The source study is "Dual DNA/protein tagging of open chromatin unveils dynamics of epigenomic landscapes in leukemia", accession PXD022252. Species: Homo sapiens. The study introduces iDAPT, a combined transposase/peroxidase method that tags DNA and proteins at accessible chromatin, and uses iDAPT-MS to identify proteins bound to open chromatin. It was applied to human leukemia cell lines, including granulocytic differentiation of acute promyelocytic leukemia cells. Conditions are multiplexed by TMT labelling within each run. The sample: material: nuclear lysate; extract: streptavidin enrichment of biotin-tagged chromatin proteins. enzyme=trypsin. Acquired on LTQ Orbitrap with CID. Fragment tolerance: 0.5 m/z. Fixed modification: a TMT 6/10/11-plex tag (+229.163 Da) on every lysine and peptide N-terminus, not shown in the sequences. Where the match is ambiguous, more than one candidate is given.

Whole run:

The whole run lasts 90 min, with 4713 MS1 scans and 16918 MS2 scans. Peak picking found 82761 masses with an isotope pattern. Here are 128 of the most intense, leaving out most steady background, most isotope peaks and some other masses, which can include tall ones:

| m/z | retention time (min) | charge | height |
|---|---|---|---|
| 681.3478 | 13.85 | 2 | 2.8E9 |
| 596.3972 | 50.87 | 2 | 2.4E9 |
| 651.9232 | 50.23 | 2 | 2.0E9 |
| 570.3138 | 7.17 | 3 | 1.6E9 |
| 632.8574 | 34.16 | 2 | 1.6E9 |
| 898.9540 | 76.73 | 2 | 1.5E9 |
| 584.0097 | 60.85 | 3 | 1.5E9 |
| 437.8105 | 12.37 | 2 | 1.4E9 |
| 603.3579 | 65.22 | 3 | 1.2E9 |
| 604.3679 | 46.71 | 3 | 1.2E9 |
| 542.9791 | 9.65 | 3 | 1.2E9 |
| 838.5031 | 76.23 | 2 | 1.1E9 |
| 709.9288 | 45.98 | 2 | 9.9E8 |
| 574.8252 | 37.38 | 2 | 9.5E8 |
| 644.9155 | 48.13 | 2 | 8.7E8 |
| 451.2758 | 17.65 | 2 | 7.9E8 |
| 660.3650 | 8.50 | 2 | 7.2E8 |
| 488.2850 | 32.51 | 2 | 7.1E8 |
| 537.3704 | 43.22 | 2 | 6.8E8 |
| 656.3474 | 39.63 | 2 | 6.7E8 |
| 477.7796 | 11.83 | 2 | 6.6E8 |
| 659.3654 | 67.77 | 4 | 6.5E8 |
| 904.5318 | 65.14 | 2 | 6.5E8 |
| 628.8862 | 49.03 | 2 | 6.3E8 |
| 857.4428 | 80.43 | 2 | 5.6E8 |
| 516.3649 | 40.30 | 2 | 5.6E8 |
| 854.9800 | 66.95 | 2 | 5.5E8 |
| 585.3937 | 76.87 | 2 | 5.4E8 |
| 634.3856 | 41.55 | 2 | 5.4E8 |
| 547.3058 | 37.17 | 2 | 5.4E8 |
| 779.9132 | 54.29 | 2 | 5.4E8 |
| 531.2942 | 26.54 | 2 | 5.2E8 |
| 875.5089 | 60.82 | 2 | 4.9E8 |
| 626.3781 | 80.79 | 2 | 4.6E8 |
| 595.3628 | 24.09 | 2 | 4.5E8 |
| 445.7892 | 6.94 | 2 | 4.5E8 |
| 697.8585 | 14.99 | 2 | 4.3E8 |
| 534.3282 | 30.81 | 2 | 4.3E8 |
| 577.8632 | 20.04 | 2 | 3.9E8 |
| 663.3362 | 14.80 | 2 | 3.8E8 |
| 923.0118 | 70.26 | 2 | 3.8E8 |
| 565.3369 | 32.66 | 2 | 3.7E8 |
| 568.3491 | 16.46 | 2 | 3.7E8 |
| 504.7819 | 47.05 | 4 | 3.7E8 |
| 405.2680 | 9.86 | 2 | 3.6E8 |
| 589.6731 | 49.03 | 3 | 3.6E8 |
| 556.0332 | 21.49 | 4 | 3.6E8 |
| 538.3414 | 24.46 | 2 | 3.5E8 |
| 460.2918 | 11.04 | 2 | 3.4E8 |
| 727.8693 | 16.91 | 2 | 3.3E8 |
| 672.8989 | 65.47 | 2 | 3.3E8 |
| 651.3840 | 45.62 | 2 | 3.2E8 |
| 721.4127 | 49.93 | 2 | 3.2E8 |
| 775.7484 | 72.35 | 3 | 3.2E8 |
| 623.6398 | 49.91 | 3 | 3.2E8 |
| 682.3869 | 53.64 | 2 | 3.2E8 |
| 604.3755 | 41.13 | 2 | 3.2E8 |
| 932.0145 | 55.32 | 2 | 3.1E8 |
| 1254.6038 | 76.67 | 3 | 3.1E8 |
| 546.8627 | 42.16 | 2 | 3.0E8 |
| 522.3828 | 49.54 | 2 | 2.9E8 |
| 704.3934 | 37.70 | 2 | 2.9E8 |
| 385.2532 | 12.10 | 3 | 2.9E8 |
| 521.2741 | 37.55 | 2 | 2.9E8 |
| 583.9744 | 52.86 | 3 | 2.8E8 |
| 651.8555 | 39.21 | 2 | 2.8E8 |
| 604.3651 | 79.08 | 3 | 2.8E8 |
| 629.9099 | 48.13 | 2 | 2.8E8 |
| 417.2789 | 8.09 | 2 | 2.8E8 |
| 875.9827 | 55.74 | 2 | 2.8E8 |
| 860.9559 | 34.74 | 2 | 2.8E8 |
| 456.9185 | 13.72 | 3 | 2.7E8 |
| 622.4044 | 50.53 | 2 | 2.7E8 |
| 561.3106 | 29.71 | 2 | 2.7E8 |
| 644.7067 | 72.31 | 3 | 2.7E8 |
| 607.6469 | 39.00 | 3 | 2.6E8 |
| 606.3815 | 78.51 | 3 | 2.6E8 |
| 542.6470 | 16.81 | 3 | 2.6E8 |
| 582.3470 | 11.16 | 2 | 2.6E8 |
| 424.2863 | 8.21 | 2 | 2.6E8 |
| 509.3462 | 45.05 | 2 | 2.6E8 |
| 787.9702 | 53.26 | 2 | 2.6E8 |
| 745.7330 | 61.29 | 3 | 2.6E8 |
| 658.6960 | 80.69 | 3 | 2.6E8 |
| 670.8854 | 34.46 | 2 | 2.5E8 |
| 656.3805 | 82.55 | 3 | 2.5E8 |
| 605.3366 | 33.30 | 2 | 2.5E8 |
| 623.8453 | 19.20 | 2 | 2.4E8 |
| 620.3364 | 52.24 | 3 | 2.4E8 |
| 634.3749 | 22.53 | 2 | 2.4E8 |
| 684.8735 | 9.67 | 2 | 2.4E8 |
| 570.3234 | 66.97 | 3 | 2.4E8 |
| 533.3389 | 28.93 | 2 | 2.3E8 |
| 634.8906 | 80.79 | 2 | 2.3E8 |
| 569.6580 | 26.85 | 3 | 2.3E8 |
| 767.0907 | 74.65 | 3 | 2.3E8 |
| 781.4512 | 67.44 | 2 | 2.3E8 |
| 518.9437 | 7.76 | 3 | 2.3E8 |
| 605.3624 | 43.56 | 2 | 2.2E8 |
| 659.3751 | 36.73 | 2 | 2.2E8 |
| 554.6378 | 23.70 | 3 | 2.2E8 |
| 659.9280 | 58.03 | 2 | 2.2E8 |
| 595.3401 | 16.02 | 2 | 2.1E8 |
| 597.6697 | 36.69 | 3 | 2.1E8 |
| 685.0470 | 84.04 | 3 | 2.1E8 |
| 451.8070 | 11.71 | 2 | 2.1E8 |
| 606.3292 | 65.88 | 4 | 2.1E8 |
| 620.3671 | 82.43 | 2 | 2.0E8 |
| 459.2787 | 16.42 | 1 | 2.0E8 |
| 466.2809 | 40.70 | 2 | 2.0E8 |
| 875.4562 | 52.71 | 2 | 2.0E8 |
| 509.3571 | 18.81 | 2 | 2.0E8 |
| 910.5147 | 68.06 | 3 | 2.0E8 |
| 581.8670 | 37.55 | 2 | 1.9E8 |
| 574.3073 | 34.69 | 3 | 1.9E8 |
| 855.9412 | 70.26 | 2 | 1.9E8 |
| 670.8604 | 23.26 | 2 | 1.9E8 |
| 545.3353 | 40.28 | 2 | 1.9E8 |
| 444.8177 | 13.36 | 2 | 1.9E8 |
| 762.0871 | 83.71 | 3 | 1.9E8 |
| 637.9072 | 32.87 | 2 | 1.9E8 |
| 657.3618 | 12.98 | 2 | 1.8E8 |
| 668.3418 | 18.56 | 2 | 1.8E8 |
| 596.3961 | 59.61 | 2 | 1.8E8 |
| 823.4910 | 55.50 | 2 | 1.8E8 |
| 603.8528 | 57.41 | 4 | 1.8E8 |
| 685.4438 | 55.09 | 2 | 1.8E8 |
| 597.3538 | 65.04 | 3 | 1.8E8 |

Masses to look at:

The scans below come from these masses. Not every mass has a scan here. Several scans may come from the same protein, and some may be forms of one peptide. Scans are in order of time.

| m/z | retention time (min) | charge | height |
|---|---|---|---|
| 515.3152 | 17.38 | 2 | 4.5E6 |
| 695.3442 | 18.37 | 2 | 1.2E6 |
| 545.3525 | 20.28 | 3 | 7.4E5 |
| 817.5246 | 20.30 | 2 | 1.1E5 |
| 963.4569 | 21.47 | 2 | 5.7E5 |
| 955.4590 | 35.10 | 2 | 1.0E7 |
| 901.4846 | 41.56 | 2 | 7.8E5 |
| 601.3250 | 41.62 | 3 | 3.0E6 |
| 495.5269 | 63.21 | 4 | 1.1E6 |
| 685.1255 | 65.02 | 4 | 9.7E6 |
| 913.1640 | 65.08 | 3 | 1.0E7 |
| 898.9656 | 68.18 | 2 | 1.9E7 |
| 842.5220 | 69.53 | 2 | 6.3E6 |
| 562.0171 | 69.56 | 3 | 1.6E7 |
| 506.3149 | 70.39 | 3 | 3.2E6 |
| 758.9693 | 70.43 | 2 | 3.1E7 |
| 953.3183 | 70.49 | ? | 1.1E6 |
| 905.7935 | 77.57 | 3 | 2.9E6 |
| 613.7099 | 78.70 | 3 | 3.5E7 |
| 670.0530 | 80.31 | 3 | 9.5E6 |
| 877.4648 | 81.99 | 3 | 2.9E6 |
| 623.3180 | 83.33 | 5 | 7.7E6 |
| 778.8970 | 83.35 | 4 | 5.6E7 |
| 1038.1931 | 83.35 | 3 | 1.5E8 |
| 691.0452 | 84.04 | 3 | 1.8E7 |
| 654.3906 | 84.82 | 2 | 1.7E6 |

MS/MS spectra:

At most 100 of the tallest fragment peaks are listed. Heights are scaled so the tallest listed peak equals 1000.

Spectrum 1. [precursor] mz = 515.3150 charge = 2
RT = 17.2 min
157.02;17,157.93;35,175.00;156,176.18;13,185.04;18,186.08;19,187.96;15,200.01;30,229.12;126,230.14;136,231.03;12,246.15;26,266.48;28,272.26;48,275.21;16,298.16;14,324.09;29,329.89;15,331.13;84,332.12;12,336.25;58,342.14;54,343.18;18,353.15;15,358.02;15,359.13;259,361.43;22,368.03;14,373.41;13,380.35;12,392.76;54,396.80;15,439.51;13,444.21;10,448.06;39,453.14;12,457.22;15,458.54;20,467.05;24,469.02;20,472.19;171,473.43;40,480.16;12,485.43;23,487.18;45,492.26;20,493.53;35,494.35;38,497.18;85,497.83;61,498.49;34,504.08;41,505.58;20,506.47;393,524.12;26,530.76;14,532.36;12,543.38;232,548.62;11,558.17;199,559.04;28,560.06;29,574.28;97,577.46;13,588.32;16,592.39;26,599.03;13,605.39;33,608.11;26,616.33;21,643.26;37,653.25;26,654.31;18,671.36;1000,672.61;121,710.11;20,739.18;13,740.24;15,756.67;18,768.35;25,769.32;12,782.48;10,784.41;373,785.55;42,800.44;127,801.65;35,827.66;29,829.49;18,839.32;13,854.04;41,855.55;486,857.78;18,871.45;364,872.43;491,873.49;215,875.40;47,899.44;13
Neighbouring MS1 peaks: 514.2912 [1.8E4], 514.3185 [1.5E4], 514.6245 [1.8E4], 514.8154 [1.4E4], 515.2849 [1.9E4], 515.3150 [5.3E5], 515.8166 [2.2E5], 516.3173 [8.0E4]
Interpretation: ELAQLAR
Certainty: 0.55
Competing matches: ELAQIAR (confidence 0.25); ALEQLAR (confidence 0.10); EIAQLAR (confidence 0.05)
Source protein: Spastin (SPAST, Q9UBP0) (or a close relative)
Identified fragments (best match):
y1 175.00
y2 246.15
y4 487.18
y5 558.17
y6 671.36
b2 472.19
b3 543.38
b5 784.41
b6 855.55
y1-NH3 157.93
y2-NH3 229.12
y3-NH3 342.14
a1 331.13
y3 or b1 359.13
precursor-H2O(2+) 506.47
y5+i 559.04
b5+i 785.55

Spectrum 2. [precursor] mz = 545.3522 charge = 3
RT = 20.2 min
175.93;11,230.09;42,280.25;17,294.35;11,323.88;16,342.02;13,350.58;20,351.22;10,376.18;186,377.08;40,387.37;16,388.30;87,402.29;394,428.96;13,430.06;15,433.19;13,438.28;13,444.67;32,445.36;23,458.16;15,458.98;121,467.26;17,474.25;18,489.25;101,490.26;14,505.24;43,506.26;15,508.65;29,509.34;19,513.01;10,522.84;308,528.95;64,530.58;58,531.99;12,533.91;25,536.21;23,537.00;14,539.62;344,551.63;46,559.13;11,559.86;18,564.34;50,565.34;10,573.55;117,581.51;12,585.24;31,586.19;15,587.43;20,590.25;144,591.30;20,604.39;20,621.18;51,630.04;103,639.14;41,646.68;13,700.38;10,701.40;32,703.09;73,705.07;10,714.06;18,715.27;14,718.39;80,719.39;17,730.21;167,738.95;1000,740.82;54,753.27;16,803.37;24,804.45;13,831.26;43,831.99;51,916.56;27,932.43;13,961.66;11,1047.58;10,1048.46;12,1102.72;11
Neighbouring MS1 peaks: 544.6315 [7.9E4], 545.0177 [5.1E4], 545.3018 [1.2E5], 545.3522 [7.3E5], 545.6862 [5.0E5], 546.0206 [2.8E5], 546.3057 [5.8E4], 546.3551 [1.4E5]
Interpretation: KSEIQTLK
Certainty: 0.99
Source protein: E3 ubiquitin/ISG15 ligase TRIM25 (TRIM25, Q14258)
Identified fragments:
y1 376.18
y2 489.25
y3 590.25
y4 718.39
b3 803.37
b3(2+) 402.29
b4 916.56
b4(2+) 458.98
b5(2+) 522.84
b6(2+) 573.55
b7(2+) 630.04
y4-NH3 701.40
b6-H2O(2+) 564.34
precursor-H2O(3+) 539.62
y1+i 377.08
y2+i 490.26
y3+i 591.30
y4+i 719.39
b3+i 804.45

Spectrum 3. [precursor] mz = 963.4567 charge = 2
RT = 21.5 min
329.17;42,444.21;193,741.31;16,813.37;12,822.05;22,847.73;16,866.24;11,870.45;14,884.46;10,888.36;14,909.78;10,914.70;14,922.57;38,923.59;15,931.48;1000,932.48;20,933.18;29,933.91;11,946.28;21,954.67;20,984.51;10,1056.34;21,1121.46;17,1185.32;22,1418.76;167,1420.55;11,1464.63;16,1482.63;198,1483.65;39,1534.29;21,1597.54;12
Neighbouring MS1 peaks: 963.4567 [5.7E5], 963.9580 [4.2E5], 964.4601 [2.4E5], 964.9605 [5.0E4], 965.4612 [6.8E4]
Interpretation: VDPTVENEETFM(ox)NR
Certainty: 0.90
Source protein: Mortality factor 4-like protein 1 (MORF4L1, Q9UBU8)
Identified fragments:
y6 813.37
y8 1056.34
y9 1185.32
y12 1482.63
b1 329.17
b2 444.21
b6 870.45
b7 984.51
y12-H2O 1464.63
y12+i 1483.65

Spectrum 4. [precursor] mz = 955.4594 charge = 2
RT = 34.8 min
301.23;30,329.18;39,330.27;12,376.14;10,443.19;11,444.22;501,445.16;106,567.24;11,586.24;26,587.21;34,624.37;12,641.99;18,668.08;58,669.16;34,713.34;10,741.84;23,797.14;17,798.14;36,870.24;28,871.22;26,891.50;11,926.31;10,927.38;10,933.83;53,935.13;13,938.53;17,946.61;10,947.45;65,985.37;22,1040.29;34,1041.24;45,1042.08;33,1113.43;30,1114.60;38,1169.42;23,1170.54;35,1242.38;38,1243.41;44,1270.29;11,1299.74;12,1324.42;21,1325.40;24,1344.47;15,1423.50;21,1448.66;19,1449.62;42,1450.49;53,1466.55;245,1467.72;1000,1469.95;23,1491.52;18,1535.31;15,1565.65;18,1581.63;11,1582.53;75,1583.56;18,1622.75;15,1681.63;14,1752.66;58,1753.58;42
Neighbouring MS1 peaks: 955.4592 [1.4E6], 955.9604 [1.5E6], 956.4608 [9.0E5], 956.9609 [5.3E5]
Relative to scan 3, the neutral mass is about 15.99 Da lighter. Shared peaks include scan 3's b1, b2 and b6. Shifted by that mass: that scan's y8 to 1040.29, y9 to 1169.42, y12 to 1466.55.
Interpretation: VDPTVENEETFMNR
Certainty: 0.99
Source protein: Mortality factor 4-like protein 1 (MORF4L1, Q9UBU8)
Identified fragments:
y5 668.08
y8 1040.29
y9 1169.42
y12 1466.55
b1 329.18
b2 444.22
b6 870.24
b8 1113.43
b9 1242.38
y12-NH3 1449.62
b10-H2O 1325.40
a1 301.23
b2+i 445.16

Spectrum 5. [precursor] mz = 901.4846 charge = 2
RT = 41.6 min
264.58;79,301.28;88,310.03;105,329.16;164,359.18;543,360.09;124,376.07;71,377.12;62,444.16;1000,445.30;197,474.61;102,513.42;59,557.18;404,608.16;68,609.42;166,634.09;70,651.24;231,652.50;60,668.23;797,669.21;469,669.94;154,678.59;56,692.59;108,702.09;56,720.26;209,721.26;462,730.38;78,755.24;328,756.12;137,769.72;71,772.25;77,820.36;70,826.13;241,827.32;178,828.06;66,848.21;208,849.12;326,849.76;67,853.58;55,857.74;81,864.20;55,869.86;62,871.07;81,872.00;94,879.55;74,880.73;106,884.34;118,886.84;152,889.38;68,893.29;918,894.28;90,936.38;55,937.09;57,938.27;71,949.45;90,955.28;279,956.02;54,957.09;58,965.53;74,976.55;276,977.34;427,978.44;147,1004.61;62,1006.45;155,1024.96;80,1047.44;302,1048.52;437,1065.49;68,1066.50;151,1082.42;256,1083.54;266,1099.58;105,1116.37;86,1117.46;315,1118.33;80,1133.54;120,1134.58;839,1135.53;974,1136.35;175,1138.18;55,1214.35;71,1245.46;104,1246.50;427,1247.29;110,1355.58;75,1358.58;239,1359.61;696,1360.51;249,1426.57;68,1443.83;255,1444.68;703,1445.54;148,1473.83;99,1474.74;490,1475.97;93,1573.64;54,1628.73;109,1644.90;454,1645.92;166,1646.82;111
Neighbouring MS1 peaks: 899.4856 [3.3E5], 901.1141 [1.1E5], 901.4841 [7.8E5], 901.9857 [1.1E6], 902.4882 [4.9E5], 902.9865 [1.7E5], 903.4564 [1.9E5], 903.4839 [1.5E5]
Interpretation: VDLYQQASPPDALR
Certainty: 0.99
Source protein: Protein PRRC2A (PRRC2A, P48634)
Identified fragments:
y3 359.18
y6 668.23
y7 755.24
y8 826.13
y10 1082.42
y11 1245.46
y12 1358.58
y13 1473.83
b1 329.16
b2 444.16
b3 557.18
b4 720.26
b5 848.21
b6 976.55
b7 1047.44
b8 1134.58
b11 1443.83
y6-NH3 651.24
y9-H2O 936.38
y10-NH3 1065.49
b8-H2O 1116.37
b8-NH3 1117.46
b11-NH3 1426.57
a1 301.28
a5 820.36
precursor-NH3(2+) 893.29
y3+i 360.09
b2+i 445.30
y7+i 756.12
b8-NH3+i 1118.33

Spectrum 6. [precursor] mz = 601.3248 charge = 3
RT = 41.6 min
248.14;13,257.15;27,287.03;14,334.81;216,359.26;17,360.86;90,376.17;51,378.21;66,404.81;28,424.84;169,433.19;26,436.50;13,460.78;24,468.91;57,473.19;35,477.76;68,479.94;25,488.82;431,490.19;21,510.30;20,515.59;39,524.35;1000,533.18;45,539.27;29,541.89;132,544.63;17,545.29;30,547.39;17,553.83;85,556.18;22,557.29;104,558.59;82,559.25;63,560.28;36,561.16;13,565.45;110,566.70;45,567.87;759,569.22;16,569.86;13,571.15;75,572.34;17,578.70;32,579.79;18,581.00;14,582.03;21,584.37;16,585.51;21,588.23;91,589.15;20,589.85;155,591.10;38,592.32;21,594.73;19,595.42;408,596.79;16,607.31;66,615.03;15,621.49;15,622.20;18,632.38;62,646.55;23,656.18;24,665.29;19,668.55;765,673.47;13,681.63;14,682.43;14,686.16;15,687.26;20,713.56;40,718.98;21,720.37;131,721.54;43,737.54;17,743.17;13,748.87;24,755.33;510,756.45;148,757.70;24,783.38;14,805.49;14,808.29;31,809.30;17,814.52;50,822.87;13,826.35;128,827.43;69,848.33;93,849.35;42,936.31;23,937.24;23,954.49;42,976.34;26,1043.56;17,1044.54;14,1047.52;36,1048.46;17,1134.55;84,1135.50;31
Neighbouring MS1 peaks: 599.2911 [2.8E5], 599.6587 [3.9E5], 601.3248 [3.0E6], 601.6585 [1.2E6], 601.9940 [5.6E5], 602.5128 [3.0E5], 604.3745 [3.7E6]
Same neutral mass as scan 5, at another charge and at about the same time. Shared peaks include that scan's b3, b4, b5, b7, b8, y6, y7 and y8.
Interpretation: VDLYQQASPPDALR
Certainty: 0.99
Source protein: Protein PRRC2A (PRRC2A, P48634)
Identified fragments:
y6 668.55
y6(2+) 334.81
y7 755.33
y7(2+) 378.21
y8 826.35
y9 954.49
y9(2+) 477.76
y10(2+) 541.89
b3 557.29
b4 720.37
b4(2+) 360.86
b5 848.33
b5(2+) 424.84
b6(2+) 488.82
b7 1047.52
b7(2+) 524.35
b8 1134.55
b8(2+) 567.87
b3-H2O 539.27
b12-H2O(2+) 748.87
precursor-H2O(3+) 595.42
b4+i 721.54
y7+i 756.45
y8+i 827.43
b5+i 849.35
b7+i 1048.46
b8+i 1135.50

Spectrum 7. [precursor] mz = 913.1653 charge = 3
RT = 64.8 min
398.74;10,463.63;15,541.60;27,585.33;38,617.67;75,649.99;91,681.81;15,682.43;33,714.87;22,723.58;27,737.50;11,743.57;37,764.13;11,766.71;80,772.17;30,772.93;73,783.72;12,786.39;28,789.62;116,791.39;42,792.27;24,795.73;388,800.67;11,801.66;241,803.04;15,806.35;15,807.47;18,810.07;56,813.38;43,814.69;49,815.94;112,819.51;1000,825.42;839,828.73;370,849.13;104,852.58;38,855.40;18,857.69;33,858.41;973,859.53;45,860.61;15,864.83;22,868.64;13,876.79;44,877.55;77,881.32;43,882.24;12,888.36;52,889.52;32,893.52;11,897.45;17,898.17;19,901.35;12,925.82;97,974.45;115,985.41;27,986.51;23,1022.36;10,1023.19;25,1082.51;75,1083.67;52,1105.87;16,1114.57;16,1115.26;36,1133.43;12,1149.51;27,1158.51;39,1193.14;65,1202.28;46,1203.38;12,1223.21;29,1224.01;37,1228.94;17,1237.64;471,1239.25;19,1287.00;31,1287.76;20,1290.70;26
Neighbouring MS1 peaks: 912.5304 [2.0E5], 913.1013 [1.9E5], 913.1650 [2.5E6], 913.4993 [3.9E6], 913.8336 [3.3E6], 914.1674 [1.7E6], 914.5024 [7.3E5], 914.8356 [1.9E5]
Interpretation: SRPPEERPPGLPLPPPPPSSSAVF
Certainty: 0.99
Source protein: Protein PRRC2A (PRRC2A, P48634)
Identified fragments:
y8 791.39
y9 888.36
y10 985.41
y11 1082.51
b13(2+) 828.73
b15(2+) 925.82
b16(2+) 974.45
b16(3+) 649.99
b21(3+) 801.66
b22(2+) 1237.64
b22(3+) 825.42
b23(3+) 858.41
b20-H2O(3+) or b20-NH3(3+) 766.71
y8+i 792.27
y9+i 889.52
y11+i 1083.67

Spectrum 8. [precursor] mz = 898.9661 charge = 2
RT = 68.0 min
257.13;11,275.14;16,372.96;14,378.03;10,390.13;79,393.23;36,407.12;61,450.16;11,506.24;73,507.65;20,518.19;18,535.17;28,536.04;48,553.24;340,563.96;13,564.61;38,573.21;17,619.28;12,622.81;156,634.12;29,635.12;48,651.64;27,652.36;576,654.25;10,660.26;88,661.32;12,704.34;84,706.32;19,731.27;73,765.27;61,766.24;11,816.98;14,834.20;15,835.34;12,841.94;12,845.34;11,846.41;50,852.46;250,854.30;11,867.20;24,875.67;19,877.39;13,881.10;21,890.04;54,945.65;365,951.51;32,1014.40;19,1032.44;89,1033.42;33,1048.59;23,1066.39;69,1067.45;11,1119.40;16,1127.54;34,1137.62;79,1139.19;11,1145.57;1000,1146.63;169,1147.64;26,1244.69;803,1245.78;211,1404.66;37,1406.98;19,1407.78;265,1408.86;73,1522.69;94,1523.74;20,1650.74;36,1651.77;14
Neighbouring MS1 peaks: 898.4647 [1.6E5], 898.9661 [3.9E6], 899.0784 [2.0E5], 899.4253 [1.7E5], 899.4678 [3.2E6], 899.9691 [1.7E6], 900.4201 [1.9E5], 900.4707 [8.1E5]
Interpretation: YGPIADVSIVYDQQ
Certainty: 0.99
Source protein: Transformer-2 protein homolog beta (TRA2B, P62995)
Identified fragments:
y2 275.14
y3 390.13
y4 553.24
y5 652.36
y6 765.27
y7 852.46
y8 951.51
y9 1066.39
y10 1137.62
y13 1404.66
b1 393.23
b4 660.26
b5 731.27
b6 846.41
b7 945.65
b8 1032.44
b9 1145.57
b10 1244.69
b11 1407.78
b12 1522.69
b13 1650.74
y4-H2O 535.17
y4-NH3 536.04
y5-H2O 634.12
y5-NH3 635.12
y9-H2O 1048.59
b9-H2O 1127.54
precursor-H2O(2+) 890.04
b4+i 661.32
y6+i 766.24
b8+i 1033.42
y9+i 1067.45
b9+i 1146.63
b10+i 1245.78
b11+i 1408.86
b12+i 1523.74
b13+i 1651.77

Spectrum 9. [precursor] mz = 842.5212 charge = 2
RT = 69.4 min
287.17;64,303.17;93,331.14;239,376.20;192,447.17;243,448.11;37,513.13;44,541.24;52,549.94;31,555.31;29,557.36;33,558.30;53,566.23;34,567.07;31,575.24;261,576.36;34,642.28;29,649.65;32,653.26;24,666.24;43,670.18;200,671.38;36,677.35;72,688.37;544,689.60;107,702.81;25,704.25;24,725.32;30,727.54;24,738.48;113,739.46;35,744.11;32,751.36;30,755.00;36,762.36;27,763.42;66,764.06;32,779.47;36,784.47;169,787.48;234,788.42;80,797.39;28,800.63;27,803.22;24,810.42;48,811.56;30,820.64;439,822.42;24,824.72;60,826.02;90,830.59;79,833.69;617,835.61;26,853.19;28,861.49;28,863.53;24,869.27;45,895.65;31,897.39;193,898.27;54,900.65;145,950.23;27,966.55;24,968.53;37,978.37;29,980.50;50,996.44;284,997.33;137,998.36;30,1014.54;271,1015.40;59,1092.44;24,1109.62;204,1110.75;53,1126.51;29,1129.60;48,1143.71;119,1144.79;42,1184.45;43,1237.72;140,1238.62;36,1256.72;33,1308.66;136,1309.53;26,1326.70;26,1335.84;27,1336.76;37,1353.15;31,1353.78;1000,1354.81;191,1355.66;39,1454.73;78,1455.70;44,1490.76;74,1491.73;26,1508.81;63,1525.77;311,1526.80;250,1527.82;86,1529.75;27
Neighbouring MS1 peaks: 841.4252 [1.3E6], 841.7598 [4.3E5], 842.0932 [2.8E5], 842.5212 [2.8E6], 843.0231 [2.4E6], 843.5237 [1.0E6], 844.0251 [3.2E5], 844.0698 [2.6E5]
Interpretation: TPLENLVLQAK
Certainty: 0.99
Source protein: ATP-dependent RNA helicase DHX30 (DHX30, Q7L2E3)
Identified fragments:
y1 376.20
y2 447.17
y3 575.24
y4 688.37
y5 787.48
y6 900.65
y7 1014.54
y8 1143.71
y9 1256.72
y10 1353.78
b1 331.14
b3 541.24
b4 670.18
b5 784.47
b6 897.39
b7 996.44
b8 1109.62
b9 1237.72
b10 1308.66
y3-H2O 557.36
y3-NH3 558.30
y8-NH3 1126.51
y10-H2O 1335.84
y10-NH3 1336.76
a1 303.17
a4 642.28
precursor-H2O(2+) 833.69
y2+i 448.11
y3+i 576.36
y5+i 788.42
b6+i 898.27
b7+i 997.33
y7+i 1015.40
b8+i 1110.75
y8+i 1144.79
b10+i 1309.53
y10+i 1354.81

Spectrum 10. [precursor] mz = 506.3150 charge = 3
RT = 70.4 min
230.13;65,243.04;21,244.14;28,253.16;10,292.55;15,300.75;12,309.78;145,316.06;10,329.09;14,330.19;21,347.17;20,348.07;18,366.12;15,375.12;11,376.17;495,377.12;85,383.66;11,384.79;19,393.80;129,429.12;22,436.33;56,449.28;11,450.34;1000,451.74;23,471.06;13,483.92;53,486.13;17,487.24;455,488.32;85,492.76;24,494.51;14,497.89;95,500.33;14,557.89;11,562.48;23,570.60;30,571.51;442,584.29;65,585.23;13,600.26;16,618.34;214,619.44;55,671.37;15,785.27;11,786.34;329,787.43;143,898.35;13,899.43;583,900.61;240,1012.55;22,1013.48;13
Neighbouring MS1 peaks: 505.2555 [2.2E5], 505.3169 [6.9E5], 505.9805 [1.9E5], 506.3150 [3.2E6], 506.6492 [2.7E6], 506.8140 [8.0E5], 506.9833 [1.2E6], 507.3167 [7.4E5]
Interpretation: QLLSDLIEK
Certainty: 0.99
Source protein: Plexin-A1 (PLXNA1, Q9UIW2)
Identified fragments:
y1 376.17
y3 618.34
y3(2+) 309.78
b3 584.29
b4 671.37
b5 786.34
b5(2+) 393.80
b6 899.43
b6(2+) 450.34
b7 1012.55
b8(2+) 571.51
y2-H2O 487.24
b7-H2O(2+) 497.89
b8-H2O(2+) 562.48
a1 330.19
y1+i 377.12
y2-H2O+i 488.32
b3+i 585.23
y3+i 619.44
b5+i 787.43
b6+i 900.61
b7+i 1013.48

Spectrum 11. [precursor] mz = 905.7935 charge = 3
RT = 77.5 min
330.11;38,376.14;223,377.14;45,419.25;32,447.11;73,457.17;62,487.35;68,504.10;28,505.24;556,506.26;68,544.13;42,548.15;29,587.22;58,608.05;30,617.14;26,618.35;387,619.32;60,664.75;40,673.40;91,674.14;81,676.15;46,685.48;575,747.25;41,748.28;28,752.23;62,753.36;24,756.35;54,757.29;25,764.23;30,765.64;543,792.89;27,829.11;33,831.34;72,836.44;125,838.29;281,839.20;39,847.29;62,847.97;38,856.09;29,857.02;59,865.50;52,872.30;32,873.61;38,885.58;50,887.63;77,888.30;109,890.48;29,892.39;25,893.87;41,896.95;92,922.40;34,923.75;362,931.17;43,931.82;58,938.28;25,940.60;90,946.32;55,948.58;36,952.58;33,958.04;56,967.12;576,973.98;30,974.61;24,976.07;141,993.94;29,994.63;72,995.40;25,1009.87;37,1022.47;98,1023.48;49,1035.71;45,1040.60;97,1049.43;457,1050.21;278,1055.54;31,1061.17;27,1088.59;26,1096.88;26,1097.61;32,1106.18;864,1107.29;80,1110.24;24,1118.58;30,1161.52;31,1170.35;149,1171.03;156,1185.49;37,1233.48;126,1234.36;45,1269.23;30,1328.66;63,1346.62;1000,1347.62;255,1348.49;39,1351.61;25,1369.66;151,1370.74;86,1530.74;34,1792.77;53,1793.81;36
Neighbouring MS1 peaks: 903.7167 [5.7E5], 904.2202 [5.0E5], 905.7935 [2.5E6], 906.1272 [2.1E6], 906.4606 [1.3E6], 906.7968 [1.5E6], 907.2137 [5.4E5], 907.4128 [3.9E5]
Interpretation: QVSEGTDN(deam)GDLPSYVSAFIEK
Certainty: 0.98
Source protein: RAD50-interacting protein 1 (RINT1, Q6NUQ1)
Identified fragments:
y1 376.14
y2 505.24
y3 618.35
y5 836.44
y6 923.75
y7 1022.47
y8 1185.49
y10 1369.66
y10(2+) 685.48
y14(2+) 885.58
b2 457.17
b3 544.13
b4 673.40
b6 831.34
b7 946.32
b9 1118.58
b10 1233.48
b11 1346.62
b11(2+) 674.14
b13 1530.74
b15 1792.77
b15(2+) 896.95
b16(2+) 940.60
b17(2+) 976.07
b18(2+) 1049.43
b19(2+) 1106.18
y2-H2O 487.35
b14-H2O(2+) 838.29
b17-H2O(2+) 967.12
b18-H2O(2+) 1040.60
a1 330.11
y4 or b13(2+) 765.64
b15-H2O(2+) or b15-NH3(2+) 888.30
b20(2+) or y20-H2O(2+) 1170.35
y1+i 377.14
y2+i 506.26
y3+i 619.32
y7+i 1023.48
b10+i 1234.36
b11+i 1347.62
y10+i 1370.74
b15+i 1793.81

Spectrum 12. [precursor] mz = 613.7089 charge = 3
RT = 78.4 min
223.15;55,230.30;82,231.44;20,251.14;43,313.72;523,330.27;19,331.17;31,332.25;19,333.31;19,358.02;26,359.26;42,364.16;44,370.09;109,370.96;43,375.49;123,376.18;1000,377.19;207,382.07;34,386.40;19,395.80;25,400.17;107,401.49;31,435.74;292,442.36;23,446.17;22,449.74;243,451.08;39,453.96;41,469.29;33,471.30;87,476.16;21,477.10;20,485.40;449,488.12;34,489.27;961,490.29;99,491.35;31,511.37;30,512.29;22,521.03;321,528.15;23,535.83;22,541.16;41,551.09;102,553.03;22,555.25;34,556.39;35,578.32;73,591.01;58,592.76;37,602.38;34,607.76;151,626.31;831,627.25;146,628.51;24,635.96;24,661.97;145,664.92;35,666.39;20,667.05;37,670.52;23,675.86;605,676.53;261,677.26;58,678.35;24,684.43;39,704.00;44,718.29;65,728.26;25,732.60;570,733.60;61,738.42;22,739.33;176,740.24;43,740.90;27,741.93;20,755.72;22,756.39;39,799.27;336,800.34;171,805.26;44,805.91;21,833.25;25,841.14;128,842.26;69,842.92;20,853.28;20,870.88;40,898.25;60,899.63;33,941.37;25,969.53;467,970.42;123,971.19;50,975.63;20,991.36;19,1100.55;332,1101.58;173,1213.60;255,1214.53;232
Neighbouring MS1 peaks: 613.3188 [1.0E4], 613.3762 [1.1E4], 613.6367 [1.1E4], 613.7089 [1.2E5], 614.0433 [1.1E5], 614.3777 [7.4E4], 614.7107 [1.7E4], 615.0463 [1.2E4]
Interpretation: VILEDVAMLHIK
Certainty: 0.99
Source protein: Bifunctional glutamate/proline--tRNA ligase (EPRS1, P07814)
Identified fragments:
y1 376.18
y2 489.27
y3 626.31
y3(2+) 313.72
y4 739.33
y4(2+) 370.09
y5(2+) 435.74
y7(2+) 521.03
y8(2+) 578.32
b2 442.36
b3 555.25
b4 684.43
b5 799.27
b5(2+) 400.17
b6(2+) 449.74
b7 969.53
b7(2+) 485.40
b8 1100.55
b8(2+) 551.09
b9 1213.60
b10(2+) 675.86
b11(2+) 732.60
b4-H2O 666.39
y6(2+) or y2-H2O 471.30
y1+i 377.19
y2+i 490.29
y3+i 627.25
y4+i 740.24
b5+i 800.34
b7+i 970.42
b8+i 1101.58
b9+i 1214.53

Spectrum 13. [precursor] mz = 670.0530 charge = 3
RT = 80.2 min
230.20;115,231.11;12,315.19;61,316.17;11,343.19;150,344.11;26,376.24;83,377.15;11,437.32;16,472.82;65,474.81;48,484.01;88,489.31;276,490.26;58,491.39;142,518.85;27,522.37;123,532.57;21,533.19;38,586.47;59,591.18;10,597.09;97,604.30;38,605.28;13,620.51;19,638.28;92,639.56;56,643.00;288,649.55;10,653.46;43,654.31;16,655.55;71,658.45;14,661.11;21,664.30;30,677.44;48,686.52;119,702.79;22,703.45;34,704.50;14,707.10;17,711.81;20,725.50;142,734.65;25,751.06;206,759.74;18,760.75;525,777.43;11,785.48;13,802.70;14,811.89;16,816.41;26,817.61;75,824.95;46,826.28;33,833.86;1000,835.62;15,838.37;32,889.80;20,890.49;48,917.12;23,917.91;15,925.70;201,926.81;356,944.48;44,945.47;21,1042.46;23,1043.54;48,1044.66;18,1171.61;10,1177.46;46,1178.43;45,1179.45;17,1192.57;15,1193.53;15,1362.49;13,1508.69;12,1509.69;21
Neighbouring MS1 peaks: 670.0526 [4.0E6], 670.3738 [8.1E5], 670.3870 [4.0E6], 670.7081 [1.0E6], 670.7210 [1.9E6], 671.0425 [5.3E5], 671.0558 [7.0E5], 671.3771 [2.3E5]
Interpretation: unassigned

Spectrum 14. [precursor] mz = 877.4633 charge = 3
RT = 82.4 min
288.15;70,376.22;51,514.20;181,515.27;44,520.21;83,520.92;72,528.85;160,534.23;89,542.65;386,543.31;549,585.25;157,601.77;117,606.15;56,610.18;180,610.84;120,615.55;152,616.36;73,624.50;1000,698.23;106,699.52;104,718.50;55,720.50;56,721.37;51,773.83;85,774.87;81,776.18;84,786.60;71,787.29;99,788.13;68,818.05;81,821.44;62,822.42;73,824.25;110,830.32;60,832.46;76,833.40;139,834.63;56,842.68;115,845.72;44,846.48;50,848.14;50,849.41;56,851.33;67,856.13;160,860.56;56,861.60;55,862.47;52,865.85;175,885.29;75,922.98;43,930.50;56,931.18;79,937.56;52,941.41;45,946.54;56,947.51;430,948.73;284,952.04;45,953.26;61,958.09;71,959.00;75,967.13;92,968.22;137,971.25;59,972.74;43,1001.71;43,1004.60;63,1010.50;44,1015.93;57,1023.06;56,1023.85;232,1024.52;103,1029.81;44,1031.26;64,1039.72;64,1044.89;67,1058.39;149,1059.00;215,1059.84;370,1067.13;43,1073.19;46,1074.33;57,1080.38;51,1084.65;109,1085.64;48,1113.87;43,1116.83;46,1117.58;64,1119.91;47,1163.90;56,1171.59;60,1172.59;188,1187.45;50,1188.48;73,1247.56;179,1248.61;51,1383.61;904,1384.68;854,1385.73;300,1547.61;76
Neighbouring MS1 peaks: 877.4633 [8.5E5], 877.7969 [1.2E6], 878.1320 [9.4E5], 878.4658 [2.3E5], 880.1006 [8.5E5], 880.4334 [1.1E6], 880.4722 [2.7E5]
Interpretation: IETFLNHYPVESSWIAPELR
Certainty: 0.99
Source protein: ATP-dependent RNA helicase DHX30 (DHX30, Q7L2E3)
Identified fragments:
y2 288.15
y4 514.20
y5 585.25
y6 698.23
y9 1058.39
y10 1187.45
y12 1383.61
y13(2+) 773.83
y14(2+) 842.68
b5 833.40
b6 947.51
b7 1084.65
b7(2+) 542.65
b8 1247.56
b8(2+) 624.50
b11(2+) 787.29
b12(2+) 830.32
b14(2+) 967.13
b15(2+) 1023.85
b16(2+) 1059.00
b18(2+) 1172.59
b6-NH3 930.50
y4+i 515.27
b7+i 1085.64
b8+i 1248.61
y12+i 1384.68

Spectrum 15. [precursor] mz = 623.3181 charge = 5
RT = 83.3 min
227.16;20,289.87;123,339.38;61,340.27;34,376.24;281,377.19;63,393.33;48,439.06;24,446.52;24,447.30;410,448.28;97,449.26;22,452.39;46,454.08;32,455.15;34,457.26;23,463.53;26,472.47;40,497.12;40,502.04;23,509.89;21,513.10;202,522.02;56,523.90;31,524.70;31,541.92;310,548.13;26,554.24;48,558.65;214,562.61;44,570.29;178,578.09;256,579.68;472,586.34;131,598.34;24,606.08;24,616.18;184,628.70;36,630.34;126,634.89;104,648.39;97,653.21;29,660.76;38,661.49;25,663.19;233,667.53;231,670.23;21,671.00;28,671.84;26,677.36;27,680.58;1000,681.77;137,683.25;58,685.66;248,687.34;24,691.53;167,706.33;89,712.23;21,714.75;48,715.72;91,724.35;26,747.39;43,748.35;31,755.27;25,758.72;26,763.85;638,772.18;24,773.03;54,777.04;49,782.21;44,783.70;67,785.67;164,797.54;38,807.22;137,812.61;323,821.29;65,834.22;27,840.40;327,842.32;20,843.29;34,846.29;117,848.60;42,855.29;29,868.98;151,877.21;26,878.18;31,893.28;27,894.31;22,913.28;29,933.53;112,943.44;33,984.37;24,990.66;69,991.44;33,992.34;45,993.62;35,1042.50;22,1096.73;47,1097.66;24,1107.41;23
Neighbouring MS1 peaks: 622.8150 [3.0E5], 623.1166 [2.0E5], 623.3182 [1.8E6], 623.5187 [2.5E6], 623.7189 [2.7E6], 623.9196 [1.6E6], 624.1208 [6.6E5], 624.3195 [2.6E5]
Interpretation: VWGNVGTVEWADPIEDPDPEVMAK
Certainty: 0.99
Source protein: Heterogeneous nuclear ribonucleoprotein Q (SYNCRIP, O60506)
Identified fragments:
y1 376.24
y2 447.30
y3 578.09
y3(2+) 289.87
y4 677.36
y10(2+) 680.58
b7 943.44
b8 1042.50
y12(2+) or b5 785.67
y1+i 377.19
y2+i 448.28

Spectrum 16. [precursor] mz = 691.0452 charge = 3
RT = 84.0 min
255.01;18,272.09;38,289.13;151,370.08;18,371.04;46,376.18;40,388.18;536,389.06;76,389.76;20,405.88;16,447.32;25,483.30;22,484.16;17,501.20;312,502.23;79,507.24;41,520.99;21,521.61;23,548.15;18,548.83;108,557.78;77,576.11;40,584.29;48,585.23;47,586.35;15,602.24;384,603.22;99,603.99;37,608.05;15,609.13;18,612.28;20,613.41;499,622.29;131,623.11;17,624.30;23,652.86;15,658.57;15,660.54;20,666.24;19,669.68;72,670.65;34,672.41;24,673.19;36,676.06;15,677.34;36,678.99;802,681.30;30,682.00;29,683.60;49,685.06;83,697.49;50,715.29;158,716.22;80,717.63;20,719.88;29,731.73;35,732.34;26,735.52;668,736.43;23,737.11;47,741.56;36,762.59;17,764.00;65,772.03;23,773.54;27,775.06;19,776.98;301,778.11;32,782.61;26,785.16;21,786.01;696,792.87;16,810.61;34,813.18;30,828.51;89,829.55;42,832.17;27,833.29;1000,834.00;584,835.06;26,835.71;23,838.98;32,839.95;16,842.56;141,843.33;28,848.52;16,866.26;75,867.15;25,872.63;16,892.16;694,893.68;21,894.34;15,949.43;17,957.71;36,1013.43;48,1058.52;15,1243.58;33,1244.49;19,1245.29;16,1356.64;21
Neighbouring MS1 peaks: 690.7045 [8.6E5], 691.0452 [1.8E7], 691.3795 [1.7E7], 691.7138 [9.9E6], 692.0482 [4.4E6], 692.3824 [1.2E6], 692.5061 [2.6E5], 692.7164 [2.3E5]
Interpretation: YGSSLEFTELLTLVNR
Certainty: 0.99
Source protein: Caspase-6 (CASP6, P55212)
Identified fragments:
y2 289.13
y3 388.18
y4 501.20
y5 602.24
y6 715.29
y7 828.51
y9 1058.52
b4 624.30
b6 866.26
b7 1013.43
b8(2+) 557.78
b9 1243.58
b9(2+) 622.29
b10 1356.64
b10(2+) 678.99
b11(2+) 735.52
b12(2+) 786.01
b13(2+) 842.56
b14(2+) 892.16
y5-H2O 584.29
b8-H2O(2+) 548.83
b9-H2O(2+) 613.41
b12-H2O(2+) 776.98
b13-H2O(2+) 833.29
precursor-H2O(3+) 685.06
y3+i 389.06
y4+i 502.23
y6+i 716.22
y7+i 829.55
b6+i 867.15
b9+i 1244.49

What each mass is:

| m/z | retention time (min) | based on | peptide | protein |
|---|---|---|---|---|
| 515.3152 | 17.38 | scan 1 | ELAQLAR (I or L uncertain) | SPAST (or a close relative) |
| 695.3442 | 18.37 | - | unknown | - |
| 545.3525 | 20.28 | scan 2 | KSEIQTLK | TRIM25 |
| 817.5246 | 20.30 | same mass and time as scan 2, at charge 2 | KSEIQTLK | TRIM25 |
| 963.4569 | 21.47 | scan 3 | VDPTVENEETFM(ox)NR | MORF4L1 |
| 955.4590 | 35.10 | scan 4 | VDPTVENEETFMNR | MORF4L1 |
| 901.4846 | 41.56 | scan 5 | VDLYQQASPPDALR | PRRC2A |
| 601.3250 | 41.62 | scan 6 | VDLYQQASPPDALR | PRRC2A |
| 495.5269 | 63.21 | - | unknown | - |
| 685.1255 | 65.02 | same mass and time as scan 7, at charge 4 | SRPPEERPPGLPLPPPPPSSSAVF | PRRC2A |
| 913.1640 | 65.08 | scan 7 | SRPPEERPPGLPLPPPPPSSSAVF | PRRC2A |
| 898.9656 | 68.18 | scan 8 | YGPIADVSIVYDQQ | TRA2B |
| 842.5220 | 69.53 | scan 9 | TPLENLVLQAK | DHX30 |
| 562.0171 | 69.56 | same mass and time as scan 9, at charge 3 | TPLENLVLQAK | DHX30 |
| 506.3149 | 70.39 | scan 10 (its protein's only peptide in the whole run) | QLLSDLIEK | PLXNA1 (rests on one peptide) |
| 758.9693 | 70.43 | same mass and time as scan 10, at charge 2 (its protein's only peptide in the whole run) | QLLSDLIEK | PLXNA1 (rests on one peptide) |
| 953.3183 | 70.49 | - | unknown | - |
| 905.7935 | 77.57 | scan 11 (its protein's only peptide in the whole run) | QVSEGTDN(deam)GDLPSYVSAFIEK | RINT1 (rests on one peptide) |
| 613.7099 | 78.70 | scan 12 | VILEDVAMLHIK | EPRS1 |
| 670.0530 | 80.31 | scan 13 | unknown | - |
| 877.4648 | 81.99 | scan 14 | IETFLNHYPVESSWIAPELR | DHX30 |
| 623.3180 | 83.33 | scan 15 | VWGNVGTVEWADPIEDPDPEVMAK | SYNCRIP |
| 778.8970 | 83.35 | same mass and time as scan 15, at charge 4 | VWGNVGTVEWADPIEDPDPEVMAK | SYNCRIP |
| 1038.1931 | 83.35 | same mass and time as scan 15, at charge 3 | VWGNVGTVEWADPIEDPDPEVMAK | SYNCRIP |
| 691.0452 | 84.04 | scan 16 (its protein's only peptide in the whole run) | YGSSLEFTELLTLVNR | CASP6 (rests on one peptide) |
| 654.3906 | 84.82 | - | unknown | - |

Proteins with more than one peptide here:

- Scans 5, 6 and 7: 2 peptides of Protein PRRC2A (PRRC2A, P48634). These scans cover residues 1440-1463 and 2106-2119 of its 2157 residues.
- Scans 9 and 14: 2 peptides of ATP-dependent RNA helicase DHX30 (DHX30, Q7L2E3). These scans cover residues 358-377 and 814-824 of its 1194 residues.